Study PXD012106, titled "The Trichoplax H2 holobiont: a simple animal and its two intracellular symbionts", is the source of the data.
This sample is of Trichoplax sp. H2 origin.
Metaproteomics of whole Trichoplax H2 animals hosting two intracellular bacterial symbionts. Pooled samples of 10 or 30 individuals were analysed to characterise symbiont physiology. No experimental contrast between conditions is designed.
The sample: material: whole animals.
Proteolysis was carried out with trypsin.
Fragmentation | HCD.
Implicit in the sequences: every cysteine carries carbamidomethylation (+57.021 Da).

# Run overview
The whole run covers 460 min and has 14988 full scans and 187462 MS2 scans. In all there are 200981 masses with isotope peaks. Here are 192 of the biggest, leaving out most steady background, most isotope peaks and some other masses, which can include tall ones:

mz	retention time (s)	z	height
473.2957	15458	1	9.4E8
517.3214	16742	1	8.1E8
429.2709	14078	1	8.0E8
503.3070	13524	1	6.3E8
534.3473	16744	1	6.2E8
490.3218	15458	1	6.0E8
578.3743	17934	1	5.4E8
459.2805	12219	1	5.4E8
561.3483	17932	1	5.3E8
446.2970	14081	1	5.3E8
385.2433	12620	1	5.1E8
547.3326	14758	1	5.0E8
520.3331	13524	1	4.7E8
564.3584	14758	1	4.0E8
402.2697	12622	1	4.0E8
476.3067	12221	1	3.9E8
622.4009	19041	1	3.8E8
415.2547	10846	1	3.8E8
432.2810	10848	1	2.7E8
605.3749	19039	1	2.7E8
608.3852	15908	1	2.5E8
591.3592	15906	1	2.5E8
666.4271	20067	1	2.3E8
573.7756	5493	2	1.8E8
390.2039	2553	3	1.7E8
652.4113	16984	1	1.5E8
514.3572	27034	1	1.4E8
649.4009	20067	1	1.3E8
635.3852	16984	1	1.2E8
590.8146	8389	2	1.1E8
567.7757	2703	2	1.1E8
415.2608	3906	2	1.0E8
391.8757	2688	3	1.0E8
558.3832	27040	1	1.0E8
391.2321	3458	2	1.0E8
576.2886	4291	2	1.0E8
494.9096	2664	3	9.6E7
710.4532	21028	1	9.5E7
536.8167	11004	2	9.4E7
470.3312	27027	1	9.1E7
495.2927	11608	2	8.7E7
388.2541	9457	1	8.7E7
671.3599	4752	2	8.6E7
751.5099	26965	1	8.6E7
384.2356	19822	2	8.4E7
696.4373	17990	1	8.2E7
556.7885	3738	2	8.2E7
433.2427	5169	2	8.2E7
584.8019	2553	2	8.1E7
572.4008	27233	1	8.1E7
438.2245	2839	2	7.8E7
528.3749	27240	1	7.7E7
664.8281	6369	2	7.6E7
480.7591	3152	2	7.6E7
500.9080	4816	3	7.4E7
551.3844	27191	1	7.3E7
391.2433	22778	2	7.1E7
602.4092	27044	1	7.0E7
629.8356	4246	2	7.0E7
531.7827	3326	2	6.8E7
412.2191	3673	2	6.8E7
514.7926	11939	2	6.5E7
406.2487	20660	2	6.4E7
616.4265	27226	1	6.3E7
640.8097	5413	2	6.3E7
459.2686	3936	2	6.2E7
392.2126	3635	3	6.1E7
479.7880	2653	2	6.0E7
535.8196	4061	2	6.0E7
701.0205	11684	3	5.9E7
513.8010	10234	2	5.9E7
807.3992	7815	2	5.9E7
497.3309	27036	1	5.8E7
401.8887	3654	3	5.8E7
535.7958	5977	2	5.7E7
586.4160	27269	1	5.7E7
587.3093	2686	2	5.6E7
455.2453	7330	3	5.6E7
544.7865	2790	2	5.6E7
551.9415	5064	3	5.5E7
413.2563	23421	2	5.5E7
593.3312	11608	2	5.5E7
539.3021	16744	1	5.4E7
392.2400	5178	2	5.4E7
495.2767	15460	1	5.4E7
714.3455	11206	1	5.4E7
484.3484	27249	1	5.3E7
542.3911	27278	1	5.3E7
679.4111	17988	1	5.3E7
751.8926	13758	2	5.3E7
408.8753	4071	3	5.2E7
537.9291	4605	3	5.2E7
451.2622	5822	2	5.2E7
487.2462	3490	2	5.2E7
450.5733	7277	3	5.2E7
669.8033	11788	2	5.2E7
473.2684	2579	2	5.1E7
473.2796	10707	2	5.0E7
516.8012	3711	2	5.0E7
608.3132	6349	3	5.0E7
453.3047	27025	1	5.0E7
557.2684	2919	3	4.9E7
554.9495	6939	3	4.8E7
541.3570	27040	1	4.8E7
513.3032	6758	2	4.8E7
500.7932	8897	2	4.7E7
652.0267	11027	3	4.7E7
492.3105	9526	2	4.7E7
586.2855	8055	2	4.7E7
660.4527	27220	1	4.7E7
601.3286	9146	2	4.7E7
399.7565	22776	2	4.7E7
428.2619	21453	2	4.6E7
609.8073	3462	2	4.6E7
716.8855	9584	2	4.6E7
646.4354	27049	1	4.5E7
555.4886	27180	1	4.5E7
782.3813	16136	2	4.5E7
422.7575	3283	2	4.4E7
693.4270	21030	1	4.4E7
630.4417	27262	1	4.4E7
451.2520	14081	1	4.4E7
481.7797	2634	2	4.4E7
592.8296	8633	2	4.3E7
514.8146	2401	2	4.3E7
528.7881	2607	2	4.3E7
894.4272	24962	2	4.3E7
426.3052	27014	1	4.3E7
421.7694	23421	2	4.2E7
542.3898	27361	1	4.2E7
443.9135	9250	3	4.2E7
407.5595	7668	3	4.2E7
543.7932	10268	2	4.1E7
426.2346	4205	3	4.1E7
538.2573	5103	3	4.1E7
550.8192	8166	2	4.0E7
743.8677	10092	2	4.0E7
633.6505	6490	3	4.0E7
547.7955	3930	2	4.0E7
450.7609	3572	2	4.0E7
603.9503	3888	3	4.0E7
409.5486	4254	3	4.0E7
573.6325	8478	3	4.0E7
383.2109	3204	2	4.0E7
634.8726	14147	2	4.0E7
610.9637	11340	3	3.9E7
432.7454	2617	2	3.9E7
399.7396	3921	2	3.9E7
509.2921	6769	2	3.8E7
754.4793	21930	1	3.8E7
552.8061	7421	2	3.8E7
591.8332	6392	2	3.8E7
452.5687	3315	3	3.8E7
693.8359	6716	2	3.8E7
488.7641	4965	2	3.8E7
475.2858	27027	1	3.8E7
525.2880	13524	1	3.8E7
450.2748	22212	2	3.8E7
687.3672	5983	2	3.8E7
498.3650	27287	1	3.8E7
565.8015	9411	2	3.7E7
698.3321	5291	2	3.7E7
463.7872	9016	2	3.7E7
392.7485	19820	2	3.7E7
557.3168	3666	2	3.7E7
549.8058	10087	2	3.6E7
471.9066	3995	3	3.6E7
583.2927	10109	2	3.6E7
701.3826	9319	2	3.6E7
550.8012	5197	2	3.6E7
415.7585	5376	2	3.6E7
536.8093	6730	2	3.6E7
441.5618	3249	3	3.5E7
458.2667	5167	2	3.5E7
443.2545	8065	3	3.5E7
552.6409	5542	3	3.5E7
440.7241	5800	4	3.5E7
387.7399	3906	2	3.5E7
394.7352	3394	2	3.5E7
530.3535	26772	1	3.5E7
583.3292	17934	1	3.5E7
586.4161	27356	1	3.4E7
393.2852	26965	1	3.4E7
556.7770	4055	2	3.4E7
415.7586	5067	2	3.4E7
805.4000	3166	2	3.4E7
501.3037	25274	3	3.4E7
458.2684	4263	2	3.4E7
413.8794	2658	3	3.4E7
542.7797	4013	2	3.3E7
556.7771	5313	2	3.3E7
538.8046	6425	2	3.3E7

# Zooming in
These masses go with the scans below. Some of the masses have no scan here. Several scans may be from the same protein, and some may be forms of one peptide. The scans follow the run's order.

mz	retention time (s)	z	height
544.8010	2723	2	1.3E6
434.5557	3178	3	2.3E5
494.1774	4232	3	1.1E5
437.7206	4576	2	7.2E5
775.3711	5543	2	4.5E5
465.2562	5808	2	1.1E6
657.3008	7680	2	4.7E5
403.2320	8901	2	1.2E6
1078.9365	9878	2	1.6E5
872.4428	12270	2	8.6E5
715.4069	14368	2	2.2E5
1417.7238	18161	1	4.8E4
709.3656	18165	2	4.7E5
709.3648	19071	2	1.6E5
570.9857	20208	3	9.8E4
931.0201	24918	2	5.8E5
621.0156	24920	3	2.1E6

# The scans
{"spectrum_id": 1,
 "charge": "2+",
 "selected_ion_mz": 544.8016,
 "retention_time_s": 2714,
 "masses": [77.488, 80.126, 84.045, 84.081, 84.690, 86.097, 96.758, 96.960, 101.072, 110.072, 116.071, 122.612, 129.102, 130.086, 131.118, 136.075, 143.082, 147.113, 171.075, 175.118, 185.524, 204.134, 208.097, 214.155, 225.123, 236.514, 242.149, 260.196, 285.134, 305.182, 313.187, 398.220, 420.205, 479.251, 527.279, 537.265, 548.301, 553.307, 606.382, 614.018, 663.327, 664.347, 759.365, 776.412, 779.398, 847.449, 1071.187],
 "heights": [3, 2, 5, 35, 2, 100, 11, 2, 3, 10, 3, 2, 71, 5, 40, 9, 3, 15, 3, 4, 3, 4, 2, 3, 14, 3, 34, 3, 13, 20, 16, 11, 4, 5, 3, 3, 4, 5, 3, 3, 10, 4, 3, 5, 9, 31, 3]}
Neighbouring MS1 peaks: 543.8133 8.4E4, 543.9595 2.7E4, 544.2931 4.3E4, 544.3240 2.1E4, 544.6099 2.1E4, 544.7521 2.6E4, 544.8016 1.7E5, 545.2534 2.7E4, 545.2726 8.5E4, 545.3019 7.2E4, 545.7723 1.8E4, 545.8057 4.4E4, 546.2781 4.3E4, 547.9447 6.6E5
Potential peptides:
1) LQALDKDTGK: 0.99
From: Uncharacterized protein (TRIADDRAFT_22811, B3RT39, Trichoplax adhaerens)
Matched peaks: 147.113 y1 +K, 204.134 y2 +G, 305.182 y3 +T, 420.205 y4 +D, 548.301 y5 +K, 663.327 y6 +D, 776.412 y7 +L, 847.449 y8 +A, 242.149 b2 +LQ, 313.187 b3 +A, 129.102 y1-H2O, 130.086 y1-NH3, 479.251 y9-H2O^2+, 225.123 b2-NH3, 214.155 a2, 84.045 immonium Q-NH3, 84.081 immonium K-NH3, 86.097 immonium L/I, 101.072 immonium Q

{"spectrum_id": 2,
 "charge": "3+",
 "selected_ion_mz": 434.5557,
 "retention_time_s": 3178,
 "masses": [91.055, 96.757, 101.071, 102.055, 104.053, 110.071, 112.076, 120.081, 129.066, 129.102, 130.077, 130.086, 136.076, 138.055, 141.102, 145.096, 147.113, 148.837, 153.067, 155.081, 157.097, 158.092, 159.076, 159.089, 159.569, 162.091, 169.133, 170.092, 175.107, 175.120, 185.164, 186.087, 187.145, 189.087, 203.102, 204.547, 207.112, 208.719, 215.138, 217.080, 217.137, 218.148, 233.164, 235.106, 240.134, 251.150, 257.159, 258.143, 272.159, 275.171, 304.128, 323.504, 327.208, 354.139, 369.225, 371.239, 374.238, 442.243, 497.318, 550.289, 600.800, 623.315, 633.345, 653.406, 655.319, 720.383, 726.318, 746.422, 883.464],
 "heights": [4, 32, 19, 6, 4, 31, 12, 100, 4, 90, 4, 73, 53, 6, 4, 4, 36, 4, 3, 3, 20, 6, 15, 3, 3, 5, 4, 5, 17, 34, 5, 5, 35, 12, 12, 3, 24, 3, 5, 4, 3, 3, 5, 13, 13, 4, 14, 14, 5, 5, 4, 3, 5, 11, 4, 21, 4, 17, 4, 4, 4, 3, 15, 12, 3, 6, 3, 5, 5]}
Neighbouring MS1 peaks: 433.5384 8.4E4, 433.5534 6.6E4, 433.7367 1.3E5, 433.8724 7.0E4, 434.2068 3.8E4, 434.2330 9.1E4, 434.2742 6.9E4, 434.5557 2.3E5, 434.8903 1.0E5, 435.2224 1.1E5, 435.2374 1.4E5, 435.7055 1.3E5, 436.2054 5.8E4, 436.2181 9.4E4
Potential peptides:
1) TTSEHLQMVQK: 0.99
From: GOLD domain-containing protein (TRIADDRAFT_19205, B3RLR4, Trichoplax adhaerens)
Matched peaks: 147.113 y1 +K, 275.171 y2 +Q, 374.238 y3 +V, 633.345 y5 +QM, 746.422 y6 +L, 442.243 y7^2+ +H, 600.800 y10^2+ +TSE, 203.102 b2 +TT, 129.102 y1-H2O, 130.086 y1-NH3, 257.159 y2-H2O, 258.143 y2-NH3, 175.107 a2, 354.139 internal SEH, 101.071 immonium Q, 102.055 immonium E, 104.053 immonium M, 110.071 immonium H

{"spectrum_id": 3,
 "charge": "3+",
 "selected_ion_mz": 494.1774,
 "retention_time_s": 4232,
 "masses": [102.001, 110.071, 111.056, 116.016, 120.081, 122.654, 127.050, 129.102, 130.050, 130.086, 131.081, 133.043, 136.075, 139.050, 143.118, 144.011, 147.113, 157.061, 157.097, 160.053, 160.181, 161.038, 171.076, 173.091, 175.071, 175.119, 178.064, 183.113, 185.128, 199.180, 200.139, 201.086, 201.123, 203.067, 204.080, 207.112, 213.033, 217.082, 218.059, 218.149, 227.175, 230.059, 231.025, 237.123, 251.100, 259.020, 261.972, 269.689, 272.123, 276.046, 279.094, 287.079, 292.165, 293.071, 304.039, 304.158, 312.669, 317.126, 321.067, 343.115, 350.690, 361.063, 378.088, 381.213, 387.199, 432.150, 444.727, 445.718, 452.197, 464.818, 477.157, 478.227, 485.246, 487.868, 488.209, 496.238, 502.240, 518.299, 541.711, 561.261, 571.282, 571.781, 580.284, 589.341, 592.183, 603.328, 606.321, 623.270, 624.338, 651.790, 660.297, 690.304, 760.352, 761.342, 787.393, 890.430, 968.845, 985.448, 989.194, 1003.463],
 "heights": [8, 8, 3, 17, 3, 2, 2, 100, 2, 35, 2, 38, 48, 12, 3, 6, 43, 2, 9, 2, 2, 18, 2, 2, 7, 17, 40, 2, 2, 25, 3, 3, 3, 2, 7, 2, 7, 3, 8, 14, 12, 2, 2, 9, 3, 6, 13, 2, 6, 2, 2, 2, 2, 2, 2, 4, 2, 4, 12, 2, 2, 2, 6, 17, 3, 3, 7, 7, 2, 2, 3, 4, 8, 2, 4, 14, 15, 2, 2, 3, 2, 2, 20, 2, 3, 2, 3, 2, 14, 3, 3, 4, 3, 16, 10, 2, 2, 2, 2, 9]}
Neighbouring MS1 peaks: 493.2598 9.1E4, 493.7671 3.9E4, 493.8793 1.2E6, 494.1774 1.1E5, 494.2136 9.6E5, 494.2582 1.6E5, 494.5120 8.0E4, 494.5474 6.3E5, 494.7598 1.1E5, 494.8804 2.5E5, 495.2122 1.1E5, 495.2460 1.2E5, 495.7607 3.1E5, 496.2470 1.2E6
Potential peptides: no reliable match
Seems to contain ions of: CCGVDTYKDYAK [z=3] - 147.113 y1, 218.149 y2, 321.067 b2, 378.088 b3, 381.213 y3, 477.157 b4, 496.238 y4, 592.183 b5, 624.338 y5, 787.393 y6

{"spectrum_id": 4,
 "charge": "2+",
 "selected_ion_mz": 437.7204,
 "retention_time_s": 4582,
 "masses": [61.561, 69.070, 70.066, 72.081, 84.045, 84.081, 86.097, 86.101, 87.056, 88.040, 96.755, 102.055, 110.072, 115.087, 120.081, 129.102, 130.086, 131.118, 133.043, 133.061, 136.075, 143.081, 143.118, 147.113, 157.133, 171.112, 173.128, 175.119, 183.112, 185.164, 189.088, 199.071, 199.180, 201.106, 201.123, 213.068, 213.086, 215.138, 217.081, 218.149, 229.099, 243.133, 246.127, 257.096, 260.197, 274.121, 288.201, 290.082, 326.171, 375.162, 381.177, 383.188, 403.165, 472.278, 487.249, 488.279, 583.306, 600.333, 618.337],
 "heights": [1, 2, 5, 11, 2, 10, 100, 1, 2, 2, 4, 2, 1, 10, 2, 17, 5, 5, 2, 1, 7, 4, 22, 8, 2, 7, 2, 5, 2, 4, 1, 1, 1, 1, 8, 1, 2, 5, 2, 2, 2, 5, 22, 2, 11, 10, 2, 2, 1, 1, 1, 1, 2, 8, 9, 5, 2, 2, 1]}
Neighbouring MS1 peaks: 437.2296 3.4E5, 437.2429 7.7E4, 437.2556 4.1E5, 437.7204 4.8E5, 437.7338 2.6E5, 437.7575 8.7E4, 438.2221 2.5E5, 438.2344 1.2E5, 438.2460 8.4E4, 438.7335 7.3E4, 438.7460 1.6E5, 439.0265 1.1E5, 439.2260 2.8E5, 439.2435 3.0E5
Potential peptides:
1) ICEPDLK: 0.95
From: PCI domain-containing protein (TRIADDRAFT_35460, B3RNB0, Trichoplax adhaerens)
Matched peaks: 147.113 y1 +K, 260.197 y2 +L, 472.278 y4 +PD, 381.177 y6^2+ +CE, 274.121 b2 +IC, 403.165 b3 +E, 129.102 y1-H2O, 130.086 y1-NH3, 583.306 y5-H2O, 246.127 a2, 213.086 internal PD, 290.082 internal CE, 326.171 internal PDL, 70.066 immonium P, 84.045 immonium E-H2O, 84.081 immonium K-NH3, 86.097 immonium L/I, 88.040 immonium D, 102.055 immonium E, 133.043 immonium C(cam)

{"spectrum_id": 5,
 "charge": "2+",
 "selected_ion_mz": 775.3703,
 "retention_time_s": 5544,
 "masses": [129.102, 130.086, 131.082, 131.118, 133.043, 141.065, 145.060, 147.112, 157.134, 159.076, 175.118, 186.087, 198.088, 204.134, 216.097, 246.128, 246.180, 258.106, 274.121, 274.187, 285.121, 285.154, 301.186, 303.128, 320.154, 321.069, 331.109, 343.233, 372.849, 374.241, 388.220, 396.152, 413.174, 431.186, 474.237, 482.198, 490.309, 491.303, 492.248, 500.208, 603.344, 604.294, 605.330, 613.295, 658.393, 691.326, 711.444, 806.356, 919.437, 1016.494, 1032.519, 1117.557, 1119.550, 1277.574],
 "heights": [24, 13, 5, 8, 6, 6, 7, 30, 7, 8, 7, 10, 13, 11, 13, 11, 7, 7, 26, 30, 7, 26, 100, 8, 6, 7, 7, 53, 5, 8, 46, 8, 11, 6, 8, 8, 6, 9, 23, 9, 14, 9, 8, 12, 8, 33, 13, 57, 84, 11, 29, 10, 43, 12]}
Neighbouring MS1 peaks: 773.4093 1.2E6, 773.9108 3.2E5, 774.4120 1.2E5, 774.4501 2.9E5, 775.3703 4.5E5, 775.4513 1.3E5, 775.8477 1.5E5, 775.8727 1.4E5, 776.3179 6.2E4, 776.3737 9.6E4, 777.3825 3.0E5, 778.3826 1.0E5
Potential peptides:
1) GTGSQSILDSSESPGK: 0.99
From: Dynein axonemal intermediate chain 4 (TRIADDRAFT_29402, B3S4S9, Trichoplax adhaerens)
Matched peaks: 147.112 y1 +K, 204.134 y2 +G, 301.186 y3 +P, 388.220 y4 +S, 604.294 y6 +SE, 691.326 y7 +S, 806.356 y8 +D, 919.437 y9 +L, 1032.519 y10 +I, 1119.550 y11 +S, 159.076 b2 +GT, 216.097 b3 +G, 303.128 b4 +S, 431.186 b5 +Q, 129.102 y1-H2O, 130.086 y1-NH3, 141.065 b2-H2O, 198.088 b3-H2O, 285.121 b4-H2O, 413.174 b5-H2O, 500.208 b6-H2O, 613.295 b7-H2O, 131.082 a2, 145.060 internal GS

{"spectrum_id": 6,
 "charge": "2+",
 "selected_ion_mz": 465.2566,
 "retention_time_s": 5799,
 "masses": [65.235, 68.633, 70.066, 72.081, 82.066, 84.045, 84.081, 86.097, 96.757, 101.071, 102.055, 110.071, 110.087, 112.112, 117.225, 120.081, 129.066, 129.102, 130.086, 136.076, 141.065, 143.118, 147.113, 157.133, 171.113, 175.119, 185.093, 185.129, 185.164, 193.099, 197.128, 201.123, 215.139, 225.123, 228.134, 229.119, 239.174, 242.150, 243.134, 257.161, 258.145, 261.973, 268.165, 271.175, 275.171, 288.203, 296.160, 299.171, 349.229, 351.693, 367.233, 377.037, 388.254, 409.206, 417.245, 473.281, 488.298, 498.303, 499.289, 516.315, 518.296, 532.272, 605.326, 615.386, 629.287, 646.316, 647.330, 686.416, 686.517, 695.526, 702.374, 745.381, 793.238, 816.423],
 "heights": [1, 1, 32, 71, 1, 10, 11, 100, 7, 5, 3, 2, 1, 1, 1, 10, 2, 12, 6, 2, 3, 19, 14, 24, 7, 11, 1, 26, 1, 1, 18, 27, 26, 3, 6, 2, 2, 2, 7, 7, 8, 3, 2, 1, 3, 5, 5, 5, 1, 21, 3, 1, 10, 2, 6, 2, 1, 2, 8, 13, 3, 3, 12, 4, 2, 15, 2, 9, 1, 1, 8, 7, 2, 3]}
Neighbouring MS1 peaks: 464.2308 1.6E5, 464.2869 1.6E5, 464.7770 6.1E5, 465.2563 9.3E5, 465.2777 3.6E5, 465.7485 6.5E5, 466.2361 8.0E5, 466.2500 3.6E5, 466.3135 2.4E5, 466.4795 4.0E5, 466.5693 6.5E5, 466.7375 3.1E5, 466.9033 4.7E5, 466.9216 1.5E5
Potential peptides:
1) LAVNDELR: 0.99
From: Uncharacterized protein (TRIADDRAFT_22811, B3RT39, Trichoplax adhaerens)
Matched peaks: 175.119 y1 +R, 288.203 y2 +L, 417.245 y3 +E, 532.272 y4 +D, 646.316 y5 +N, 745.381 y6 +V, 816.423 y7 +A, 185.129 b2 +LA, 271.175 y2-NH3, 629.287 y5-NH3, 157.133 a2, 143.118 internal AV-CO, 171.113 internal AV, 215.139 internal EL-CO, 225.123 internal EL-H2O, 243.134 internal EL, 72.081 immonium V, 84.045 immonium E-H2O, 86.097 immonium L/I, 102.055 immonium E

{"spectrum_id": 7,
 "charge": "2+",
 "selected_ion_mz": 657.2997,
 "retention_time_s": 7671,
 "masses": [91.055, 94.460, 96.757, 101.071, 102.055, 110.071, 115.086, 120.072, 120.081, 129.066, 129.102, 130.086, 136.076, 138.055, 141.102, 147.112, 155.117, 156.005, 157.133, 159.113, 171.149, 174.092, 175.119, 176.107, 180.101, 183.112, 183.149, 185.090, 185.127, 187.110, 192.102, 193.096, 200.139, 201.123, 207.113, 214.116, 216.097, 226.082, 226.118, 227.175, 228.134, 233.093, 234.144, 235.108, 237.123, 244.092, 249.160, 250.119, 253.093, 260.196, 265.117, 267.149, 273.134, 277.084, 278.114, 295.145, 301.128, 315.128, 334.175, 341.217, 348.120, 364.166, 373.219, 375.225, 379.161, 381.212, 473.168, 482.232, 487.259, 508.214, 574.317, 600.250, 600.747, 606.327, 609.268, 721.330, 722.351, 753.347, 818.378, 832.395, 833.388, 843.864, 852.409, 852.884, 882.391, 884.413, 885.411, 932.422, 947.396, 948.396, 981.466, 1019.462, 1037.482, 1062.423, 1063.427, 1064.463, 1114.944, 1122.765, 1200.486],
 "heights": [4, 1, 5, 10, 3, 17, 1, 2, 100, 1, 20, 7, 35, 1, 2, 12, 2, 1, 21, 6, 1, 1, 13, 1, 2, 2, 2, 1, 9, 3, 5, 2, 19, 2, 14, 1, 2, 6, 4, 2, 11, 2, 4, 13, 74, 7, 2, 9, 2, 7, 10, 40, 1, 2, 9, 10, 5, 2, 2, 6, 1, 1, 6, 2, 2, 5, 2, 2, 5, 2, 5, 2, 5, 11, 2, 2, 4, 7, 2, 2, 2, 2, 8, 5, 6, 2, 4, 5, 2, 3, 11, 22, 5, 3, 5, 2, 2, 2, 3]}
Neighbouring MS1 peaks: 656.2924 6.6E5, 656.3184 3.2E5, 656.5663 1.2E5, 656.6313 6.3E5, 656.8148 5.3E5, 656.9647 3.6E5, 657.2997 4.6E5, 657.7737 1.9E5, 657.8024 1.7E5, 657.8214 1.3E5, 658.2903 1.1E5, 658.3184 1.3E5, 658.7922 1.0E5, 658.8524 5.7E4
Potential peptides:
1) FFSNDEAQDLK: 0.90
From: PCI domain-containing protein (TRIADDRAFT_35460, B3RNB0, Trichoplax adhaerens)
Matched peaks: 147.112 y1 +K, 260.196 y2 +L, 375.225 y3 +D, 574.317 y5 +AQ, 818.378 y7 +DE, 932.422 y8 +N, 1019.462 y9 +S, 295.145 b2 +FF, 129.102 y1-H2O, 130.086 y1-NH3, 364.166 b3-H2O, 267.149 a2, 315.128 internal AQD, 101.071 immonium Q, 102.055 immonium E, 120.081 immonium F

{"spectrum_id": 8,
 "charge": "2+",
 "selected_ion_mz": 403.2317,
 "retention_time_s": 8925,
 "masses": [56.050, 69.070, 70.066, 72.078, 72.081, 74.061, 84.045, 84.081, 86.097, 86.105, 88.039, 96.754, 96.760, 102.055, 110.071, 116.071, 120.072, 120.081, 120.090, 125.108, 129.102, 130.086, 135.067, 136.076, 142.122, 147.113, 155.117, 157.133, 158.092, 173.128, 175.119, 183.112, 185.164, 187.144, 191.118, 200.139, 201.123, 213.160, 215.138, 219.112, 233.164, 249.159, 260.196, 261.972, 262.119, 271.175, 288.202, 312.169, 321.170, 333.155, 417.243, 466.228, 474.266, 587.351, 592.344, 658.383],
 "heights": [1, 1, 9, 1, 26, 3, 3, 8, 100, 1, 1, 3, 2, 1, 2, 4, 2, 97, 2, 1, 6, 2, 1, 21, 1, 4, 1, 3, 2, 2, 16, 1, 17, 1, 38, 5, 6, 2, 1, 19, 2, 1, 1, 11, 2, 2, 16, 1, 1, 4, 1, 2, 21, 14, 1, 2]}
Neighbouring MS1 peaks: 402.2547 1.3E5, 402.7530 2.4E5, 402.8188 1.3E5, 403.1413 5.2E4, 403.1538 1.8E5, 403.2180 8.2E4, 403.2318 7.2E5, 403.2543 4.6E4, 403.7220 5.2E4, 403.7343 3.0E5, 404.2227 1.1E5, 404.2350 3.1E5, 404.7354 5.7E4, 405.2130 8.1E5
Potential peptides:
1) FAIGELR: 0.99
From: Uncharacterized protein (TRIADDRAFT_22811, B3RT39, Trichoplax adhaerens)
Matched peaks: 175.119 y1 +R, 288.202 y2 +L, 417.243 y3 +E, 474.266 y4 +G, 587.351 y5 +I, 658.383 y6 +A, 219.112 b2 +FA, 158.092 y1-NH3, 271.175 y2-NH3, 191.118 a2, 84.045 immonium E-H2O, 86.097 immonium L/I, 102.055 immonium E, 120.081 immonium F

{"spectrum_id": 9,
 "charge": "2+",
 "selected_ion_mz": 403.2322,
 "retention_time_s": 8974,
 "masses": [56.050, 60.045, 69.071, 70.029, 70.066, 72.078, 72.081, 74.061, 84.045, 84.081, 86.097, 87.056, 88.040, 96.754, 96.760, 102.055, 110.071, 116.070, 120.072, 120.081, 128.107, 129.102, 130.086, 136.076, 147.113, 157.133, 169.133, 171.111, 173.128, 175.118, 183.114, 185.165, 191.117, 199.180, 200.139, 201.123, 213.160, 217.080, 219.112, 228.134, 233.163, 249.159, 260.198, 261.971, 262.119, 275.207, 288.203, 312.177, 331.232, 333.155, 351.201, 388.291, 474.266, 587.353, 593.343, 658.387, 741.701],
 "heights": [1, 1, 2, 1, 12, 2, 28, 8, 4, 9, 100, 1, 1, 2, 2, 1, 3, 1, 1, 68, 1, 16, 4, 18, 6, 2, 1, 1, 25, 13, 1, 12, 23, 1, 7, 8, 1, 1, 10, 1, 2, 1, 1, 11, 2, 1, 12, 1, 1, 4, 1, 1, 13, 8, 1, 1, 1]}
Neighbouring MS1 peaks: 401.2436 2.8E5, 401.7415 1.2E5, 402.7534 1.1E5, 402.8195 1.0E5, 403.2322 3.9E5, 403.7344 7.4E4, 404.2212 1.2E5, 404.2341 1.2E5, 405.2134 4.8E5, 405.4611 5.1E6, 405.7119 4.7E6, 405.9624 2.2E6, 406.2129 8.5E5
The same precursor as scan 8. Shared peaks include that scan's b2, y1, y2, y4, y5 and y6.
Potential peptides:
1) FAIGELR: 0.95
From: Uncharacterized protein (TRIADDRAFT_22811, B3RT39, Trichoplax adhaerens)
Matched peaks: 175.118 y1 +R, 288.203 y2 +L, 474.266 y4 +GE, 587.353 y5 +I, 658.387 y6 +A, 219.112 b2 +FA, 191.117 a2, 171.111 internal IG, 84.045 immonium E-H2O, 86.097 immonium L/I, 102.055 immonium E, 120.081 immonium F

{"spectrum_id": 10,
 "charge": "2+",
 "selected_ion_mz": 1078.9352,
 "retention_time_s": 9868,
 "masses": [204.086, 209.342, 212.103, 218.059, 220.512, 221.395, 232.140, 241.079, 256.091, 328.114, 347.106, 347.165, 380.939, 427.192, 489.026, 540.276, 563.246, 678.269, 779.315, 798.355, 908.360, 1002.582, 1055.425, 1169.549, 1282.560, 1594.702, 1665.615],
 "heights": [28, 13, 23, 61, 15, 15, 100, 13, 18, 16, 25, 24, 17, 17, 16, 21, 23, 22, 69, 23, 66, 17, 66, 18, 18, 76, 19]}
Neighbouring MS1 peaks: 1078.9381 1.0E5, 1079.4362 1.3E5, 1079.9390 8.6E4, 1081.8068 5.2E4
Potential peptides:
1) GCEESPNTNLFETDTDDGR: 0.99
From: PCI domain-containing protein (TRIADDRAFT_35460, B3RNB0, Trichoplax adhaerens)
Matched peaks: 232.140 y2 +GR, 347.165 y3 +D, 563.246 y5 +TD, 678.269 y6 +D, 779.315 y7 +T, 908.360 y8 +E, 1055.425 y9 +F, 1282.560 y11 +NL, 1594.702 y14 +PNT, 218.059 b2 +GC, 347.106 b3 +E, 212.103 internal PN, 427.192 internal PNTN, 540.276 internal PNTNL

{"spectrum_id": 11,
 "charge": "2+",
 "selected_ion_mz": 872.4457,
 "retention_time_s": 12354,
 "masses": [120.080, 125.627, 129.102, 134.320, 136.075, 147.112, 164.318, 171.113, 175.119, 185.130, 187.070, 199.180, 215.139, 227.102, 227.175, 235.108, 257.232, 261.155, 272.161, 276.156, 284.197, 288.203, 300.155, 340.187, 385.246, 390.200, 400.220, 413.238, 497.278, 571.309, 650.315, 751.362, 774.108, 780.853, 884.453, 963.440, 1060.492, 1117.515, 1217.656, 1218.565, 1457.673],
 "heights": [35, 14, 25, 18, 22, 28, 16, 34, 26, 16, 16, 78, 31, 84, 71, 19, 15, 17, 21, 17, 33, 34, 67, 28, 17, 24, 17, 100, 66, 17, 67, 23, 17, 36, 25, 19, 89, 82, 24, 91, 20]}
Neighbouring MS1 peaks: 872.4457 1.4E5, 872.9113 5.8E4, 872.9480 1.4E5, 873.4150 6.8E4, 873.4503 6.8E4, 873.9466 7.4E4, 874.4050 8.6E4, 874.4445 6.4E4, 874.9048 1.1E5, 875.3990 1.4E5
Potential peptides:
1) LLGEITGPPDTPYEGGK: 0.99
From: Uncharacterized protein (TRIADDRAFT_24883, B3RXP9, Trichoplax adhaerens)
Matched peaks: 147.112 y1 +K, 261.155 y3 +GG, 390.200 y4 +E, 650.315 y6 +PY, 751.362 y7 +T, 963.440 y9 +PD, 1060.492 y10 +P, 1117.515 y11 +G, 1218.565 y12 +T, 227.175 b2 +LL, 284.197 b3 +G, 413.238 b4 +E, 129.102 y1-H2O, 199.180 a2, 385.246 a4, 171.113 internal LG, 187.070 internal GE, 215.139 internal IT, 272.161 internal ITG, 300.155 internal LGE, 136.075 immonium Y

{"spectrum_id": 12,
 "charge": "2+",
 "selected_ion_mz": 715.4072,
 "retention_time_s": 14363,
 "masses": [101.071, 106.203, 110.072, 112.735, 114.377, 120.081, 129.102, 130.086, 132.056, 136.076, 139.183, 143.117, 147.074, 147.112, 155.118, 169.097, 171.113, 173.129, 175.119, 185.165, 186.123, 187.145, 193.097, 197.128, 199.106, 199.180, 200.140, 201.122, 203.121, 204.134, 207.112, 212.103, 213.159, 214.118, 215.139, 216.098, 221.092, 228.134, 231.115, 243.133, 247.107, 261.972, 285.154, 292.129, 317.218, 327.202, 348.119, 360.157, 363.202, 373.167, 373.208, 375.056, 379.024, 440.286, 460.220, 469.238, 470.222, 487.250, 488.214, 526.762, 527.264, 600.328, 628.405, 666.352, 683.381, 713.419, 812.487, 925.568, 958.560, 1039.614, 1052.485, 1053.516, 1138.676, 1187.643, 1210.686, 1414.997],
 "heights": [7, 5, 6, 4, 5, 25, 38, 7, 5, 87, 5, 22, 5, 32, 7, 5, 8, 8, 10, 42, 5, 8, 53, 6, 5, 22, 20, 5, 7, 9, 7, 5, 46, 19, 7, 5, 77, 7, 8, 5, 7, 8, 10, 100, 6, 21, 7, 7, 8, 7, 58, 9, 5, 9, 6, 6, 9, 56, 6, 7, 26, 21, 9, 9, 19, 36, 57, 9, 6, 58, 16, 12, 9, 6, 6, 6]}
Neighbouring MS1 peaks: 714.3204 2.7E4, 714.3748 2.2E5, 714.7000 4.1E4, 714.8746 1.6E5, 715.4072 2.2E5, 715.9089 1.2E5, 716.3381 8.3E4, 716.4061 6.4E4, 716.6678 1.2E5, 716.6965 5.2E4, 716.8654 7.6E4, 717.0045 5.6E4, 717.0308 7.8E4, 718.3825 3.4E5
Potential peptides:
1) GYAVNIVLINPEK: 0.99
From: Uncharacterized protein (TRIADDRAFT_22811, B3RT39, Trichoplax adhaerens)
Matched peaks: 147.112 y1 +K, 373.208 y3 +PE, 487.250 y4 +N, 600.328 y5 +I, 713.419 y6 +L, 812.487 y7 +V, 925.568 y8 +I, 1039.614 y9 +N, 1138.676 y10 +V, 221.092 b2 +GY, 292.129 b3 +A, 129.102 y1-H2O, 130.086 y1-NH3, 469.238 y4-H2O, 470.222 y4-NH3, 488.214 b5-NH3, 193.097 a2, 143.117 internal AV-CO, 171.113 internal AV, 185.165 internal IV-CO, 186.123 internal VN-CO, 200.140 internal NI-CO, 212.103 internal NP, 213.159 internal IV, 214.118 internal VN, 228.134 internal NI, 285.154 internal AVN, 327.202 internal VNI, 440.286 internal NIVL, 136.076 immonium Y

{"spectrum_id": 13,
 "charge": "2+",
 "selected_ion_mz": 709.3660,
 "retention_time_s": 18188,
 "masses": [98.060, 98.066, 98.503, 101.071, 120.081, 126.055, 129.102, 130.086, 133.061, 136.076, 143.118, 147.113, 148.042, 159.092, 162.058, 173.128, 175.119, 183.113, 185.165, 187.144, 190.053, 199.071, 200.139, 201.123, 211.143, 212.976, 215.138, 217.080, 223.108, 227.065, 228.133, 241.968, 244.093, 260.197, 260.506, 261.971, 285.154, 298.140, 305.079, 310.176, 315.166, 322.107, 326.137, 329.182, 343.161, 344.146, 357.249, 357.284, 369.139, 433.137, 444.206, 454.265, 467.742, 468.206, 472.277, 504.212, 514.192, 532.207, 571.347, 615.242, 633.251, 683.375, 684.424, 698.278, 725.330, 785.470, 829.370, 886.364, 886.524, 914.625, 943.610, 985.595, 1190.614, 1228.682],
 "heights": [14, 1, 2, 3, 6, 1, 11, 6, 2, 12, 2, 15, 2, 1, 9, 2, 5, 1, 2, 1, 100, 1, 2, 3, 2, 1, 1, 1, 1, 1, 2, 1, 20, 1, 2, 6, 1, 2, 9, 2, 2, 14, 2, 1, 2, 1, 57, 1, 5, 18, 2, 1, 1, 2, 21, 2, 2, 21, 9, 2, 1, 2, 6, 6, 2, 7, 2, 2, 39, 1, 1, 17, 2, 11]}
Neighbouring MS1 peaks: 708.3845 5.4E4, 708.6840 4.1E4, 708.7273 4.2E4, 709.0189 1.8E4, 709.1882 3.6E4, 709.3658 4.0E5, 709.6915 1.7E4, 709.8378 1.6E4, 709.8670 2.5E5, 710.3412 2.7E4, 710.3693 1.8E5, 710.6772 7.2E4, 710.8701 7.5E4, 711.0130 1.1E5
Potential peptides:
1) [Acetyl]-M[Oxidation]DQVTTLVDPLK: 0.99
From: Protein transport protein Sec61 subunit gamma (TRIADDRAFT_63141, B3S8K3, Trichoplax adhaerens)
Matched peaks: 147.113 y1 +K, 260.197 y2 +L, 357.249 y3 +P, 472.277 y4 +D, 571.347 y5 +V, 684.424 y6 +L, 785.470 y7 +T, 886.524 y8 +T, 985.595 y9 +V, 1228.682 y11 +DQ, 190.053 b1 +[Acetyl]-M[Oxidation], 305.079 b2 +D, 433.137 b3 +Q, 532.207 b4 +V, 633.251 b5 +T, 129.102 y1-H2O, 130.086 y1-NH3, 454.265 y4-H2O, 369.139 b3-CH4SO, 468.206 b4-CH4SO, 514.192 b4-H2O, 615.242 b5-H2O, 829.370 b7-H2O, 162.058 a1, 504.212 a4, 173.128 internal VT-CO, 183.113 internal VT-H2O, 187.144 internal TL-CO, 200.139 internal QV-CO, 201.123 internal VT, 211.143 internal PL, 215.138 internal TL, 228.133 internal QV, 244.093 internal DQ, 329.182 internal QVT, 343.161 internal DQV, 444.206 internal DQVT, 101.071 immonium Q

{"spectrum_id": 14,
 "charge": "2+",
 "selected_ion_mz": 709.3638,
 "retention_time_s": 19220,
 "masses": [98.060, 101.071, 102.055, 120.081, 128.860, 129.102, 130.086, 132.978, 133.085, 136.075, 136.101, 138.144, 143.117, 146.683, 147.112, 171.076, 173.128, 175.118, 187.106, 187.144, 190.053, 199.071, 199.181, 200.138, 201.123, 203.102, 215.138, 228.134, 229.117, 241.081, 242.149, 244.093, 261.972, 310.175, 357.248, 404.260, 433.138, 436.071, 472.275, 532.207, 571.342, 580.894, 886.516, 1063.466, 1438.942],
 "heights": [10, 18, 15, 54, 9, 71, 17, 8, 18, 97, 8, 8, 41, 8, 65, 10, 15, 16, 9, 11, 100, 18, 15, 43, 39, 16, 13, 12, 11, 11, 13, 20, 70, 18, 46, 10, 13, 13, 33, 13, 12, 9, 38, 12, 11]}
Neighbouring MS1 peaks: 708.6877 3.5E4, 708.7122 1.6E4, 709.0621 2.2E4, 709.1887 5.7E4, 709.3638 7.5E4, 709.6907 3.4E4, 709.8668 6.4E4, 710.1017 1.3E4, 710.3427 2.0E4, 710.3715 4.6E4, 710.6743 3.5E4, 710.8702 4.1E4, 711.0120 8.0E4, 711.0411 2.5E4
The same precursor as scan 13, but 17 min later. Shared peaks include that scan's b1, b3, b4, y1, y3, y4, y5 and y8.
Potential peptides:
1) [Acetyl]-M[Oxidation]DQVTTLVDPLK: 0.99
From: Protein transport protein Sec61 subunit gamma (TRIADDRAFT_63141, B3S8K3, Trichoplax adhaerens)
Matched peaks: 147.112 y1 +K, 357.248 y3 +PL, 472.275 y4 +D, 571.342 y5 +V, 886.516 y8 +TTL, 190.053 b1 +[Acetyl]-M[Oxidation], 433.138 b3 +DQ, 532.207 b4 +V, 129.102 y1-H2O, 130.086 y1-NH3, 241.081 b2-CH4SO, 101.071 immonium Q

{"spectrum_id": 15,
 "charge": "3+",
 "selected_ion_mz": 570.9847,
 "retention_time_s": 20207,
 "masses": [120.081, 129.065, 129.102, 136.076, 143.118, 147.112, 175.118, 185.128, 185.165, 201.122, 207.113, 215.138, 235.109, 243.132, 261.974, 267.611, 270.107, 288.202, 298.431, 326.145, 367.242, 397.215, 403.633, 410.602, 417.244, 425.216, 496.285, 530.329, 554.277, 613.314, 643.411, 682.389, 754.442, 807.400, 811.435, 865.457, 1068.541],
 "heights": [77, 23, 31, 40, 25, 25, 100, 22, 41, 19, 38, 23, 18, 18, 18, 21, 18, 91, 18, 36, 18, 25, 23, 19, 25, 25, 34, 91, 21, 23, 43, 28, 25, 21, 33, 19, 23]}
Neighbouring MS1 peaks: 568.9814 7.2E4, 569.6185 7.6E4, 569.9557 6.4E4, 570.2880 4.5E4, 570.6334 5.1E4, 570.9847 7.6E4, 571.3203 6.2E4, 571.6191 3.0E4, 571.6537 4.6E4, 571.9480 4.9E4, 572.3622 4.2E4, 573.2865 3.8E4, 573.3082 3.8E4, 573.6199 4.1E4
Potential peptides: unknown

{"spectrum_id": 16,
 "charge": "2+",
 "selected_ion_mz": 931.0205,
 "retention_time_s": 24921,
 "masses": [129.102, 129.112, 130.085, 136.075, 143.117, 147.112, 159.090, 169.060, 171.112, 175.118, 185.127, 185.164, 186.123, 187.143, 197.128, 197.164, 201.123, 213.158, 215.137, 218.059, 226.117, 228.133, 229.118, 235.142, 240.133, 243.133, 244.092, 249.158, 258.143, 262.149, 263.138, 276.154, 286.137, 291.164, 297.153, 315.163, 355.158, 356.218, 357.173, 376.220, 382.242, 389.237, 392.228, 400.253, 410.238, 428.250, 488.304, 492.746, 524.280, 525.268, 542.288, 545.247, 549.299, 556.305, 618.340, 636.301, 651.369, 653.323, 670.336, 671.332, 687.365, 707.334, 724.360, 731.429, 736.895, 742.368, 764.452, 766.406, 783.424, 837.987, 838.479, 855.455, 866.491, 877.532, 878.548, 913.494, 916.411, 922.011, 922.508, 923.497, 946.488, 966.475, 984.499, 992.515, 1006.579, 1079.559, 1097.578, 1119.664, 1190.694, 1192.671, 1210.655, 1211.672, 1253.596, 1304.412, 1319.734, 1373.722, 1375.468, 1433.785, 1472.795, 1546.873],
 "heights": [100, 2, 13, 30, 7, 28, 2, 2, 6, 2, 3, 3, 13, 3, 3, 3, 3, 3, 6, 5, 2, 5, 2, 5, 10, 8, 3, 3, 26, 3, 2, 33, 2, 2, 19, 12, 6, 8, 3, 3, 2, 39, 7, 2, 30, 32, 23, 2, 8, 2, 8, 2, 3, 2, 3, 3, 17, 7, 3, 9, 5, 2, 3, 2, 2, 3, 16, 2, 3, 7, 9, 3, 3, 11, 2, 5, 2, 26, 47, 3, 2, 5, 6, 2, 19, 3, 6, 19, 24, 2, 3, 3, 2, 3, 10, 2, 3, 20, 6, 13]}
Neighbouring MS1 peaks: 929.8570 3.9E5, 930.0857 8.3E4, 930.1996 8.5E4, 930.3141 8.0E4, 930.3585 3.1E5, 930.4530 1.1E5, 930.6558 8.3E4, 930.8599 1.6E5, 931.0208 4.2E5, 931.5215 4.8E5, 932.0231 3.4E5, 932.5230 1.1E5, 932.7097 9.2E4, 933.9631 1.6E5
Potential peptides:
1) EGKLNEALEILYVIEK: 0.99
From: PCI domain-containing protein (TRIADDRAFT_35460, B3RNB0, Trichoplax adhaerens)
Matched peaks: 147.112 y1 +K, 276.154 y2 +E, 389.237 y3 +I, 488.304 y4 +V, 651.369 y5 +Y, 764.452 y6 +L, 877.532 y7 +I, 1006.579 y8 +E, 1119.664 y9 +L, 1190.694 y10 +A, 1319.734 y11 +E, 1433.785 y12 +N, 1546.873 y13 +L, 837.987 y14^2+ +K, 866.491 y15^2+ +G, 315.163 b3 +EGK, 428.250 b4 +L, 542.288 b5 +N, 671.332 b6 +E, 742.368 b7 +A, 855.455 b8 +L, 984.499 b9 +E, 492.746 b9^2+, 1097.578 b10 +I, 549.299 b10^2+, 1210.655 b11 +L, 1373.722 b12 +Y, 687.365 b12^2+, 1472.795 b13 +V, 736.895 b13^2+, 129.102 y1-H2O, 130.085 y1-NH3, 258.143 y2-H2O, 169.060 b2-H2O, 297.153 b3-H2O, 410.238 b4-H2O, 524.280 b5-H2O, 525.268 b5-NH3, 653.323 b6-H2O, 724.360 b7-H2O, 966.475 b9-H2O, 1079.559 b10-H2O, 1192.671 b11-H2O, 400.253 a4, 922.011 p-H2O^2+, 922.508 p-NH3^2+, 185.127 internal AL, 185.164 internal VI-CO, 186.123 internal GK, 213.158 internal VI, 215.137 internal LE-CO, 228.133 internal LN, 235.142 internal YV-CO, 243.133 internal LE, 244.092 internal NE, 263.138 internal YV, 356.218 internal LEI, 357.173 internal LNE, 376.220 internal LYV, 136.075 immonium Y

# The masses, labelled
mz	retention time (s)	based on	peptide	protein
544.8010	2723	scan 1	LQALDKDTGK	Uncharacterized protein (B3RT39)
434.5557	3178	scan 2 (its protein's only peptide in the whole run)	TTSEHLQMVQK	GOLD domain-containing protein (B3RLR4) (rests on one peptide)
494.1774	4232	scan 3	unassigned	-
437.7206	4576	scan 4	ICEPDLK	PCI domain-containing protein (B3RNB0)
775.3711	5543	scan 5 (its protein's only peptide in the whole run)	GTGSQSILDSSESPGK	Dynein axonemal intermediate chain 4 (B3S4S9) (rests on one peptide)
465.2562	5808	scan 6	LAVNDELR	Uncharacterized protein (B3RT39)
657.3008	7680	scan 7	FFSNDEAQDLK	PCI domain-containing protein (B3RNB0)
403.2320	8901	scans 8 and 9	FAIGELR	Uncharacterized protein (B3RT39)
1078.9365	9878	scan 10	GCEESPNTNLFETDTDDGR	PCI domain-containing protein (B3RNB0)
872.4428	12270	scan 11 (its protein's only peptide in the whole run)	LLGEITGPPDTPYEGGK	Uncharacterized protein (B3RXP9) (rests on one peptide)
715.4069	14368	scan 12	GYAVNIVLINPEK	Uncharacterized protein (B3RT39)
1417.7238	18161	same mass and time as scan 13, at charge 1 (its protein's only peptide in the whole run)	[Acetyl]-M[Oxidation]DQVTTLVDPLK	Protein transport protein Sec61 subunit gamma (B3S8K3) (rests on one peptide)
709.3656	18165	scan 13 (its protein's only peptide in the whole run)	[Acetyl]-M[Oxidation]DQVTTLVDPLK	Protein transport protein Sec61 subunit gamma (B3S8K3) (rests on one peptide)
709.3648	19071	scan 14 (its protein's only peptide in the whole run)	[Acetyl]-M[Oxidation]DQVTTLVDPLK	Protein transport protein Sec61 subunit gamma (B3S8K3) (rests on one peptide)
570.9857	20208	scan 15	unassigned	-
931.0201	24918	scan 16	EGKLNEALEILYVIEK	PCI domain-containing protein (B3RNB0)
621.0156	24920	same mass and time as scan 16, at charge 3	EGKLNEALEILYVIEK	PCI domain-containing protein (B3RNB0)

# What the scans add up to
- Scans 1, 6, 8, 9 and 12: 4 peptides of Uncharacterized protein (TRIADDRAFT_22811, B3RT39, Trichoplax adhaerens). These scans cover residues 68-80, 84-91, 170-176 and 249-258 of its 319 residues.
- Scans 4, 7, 10 and 16: 4 peptides of PCI domain-containing protein (TRIADDRAFT_35460, B3RNB0, Trichoplax adhaerens). These scans cover residues 23-38, 199-209, 317-335 and 405-411 of its 450 residues.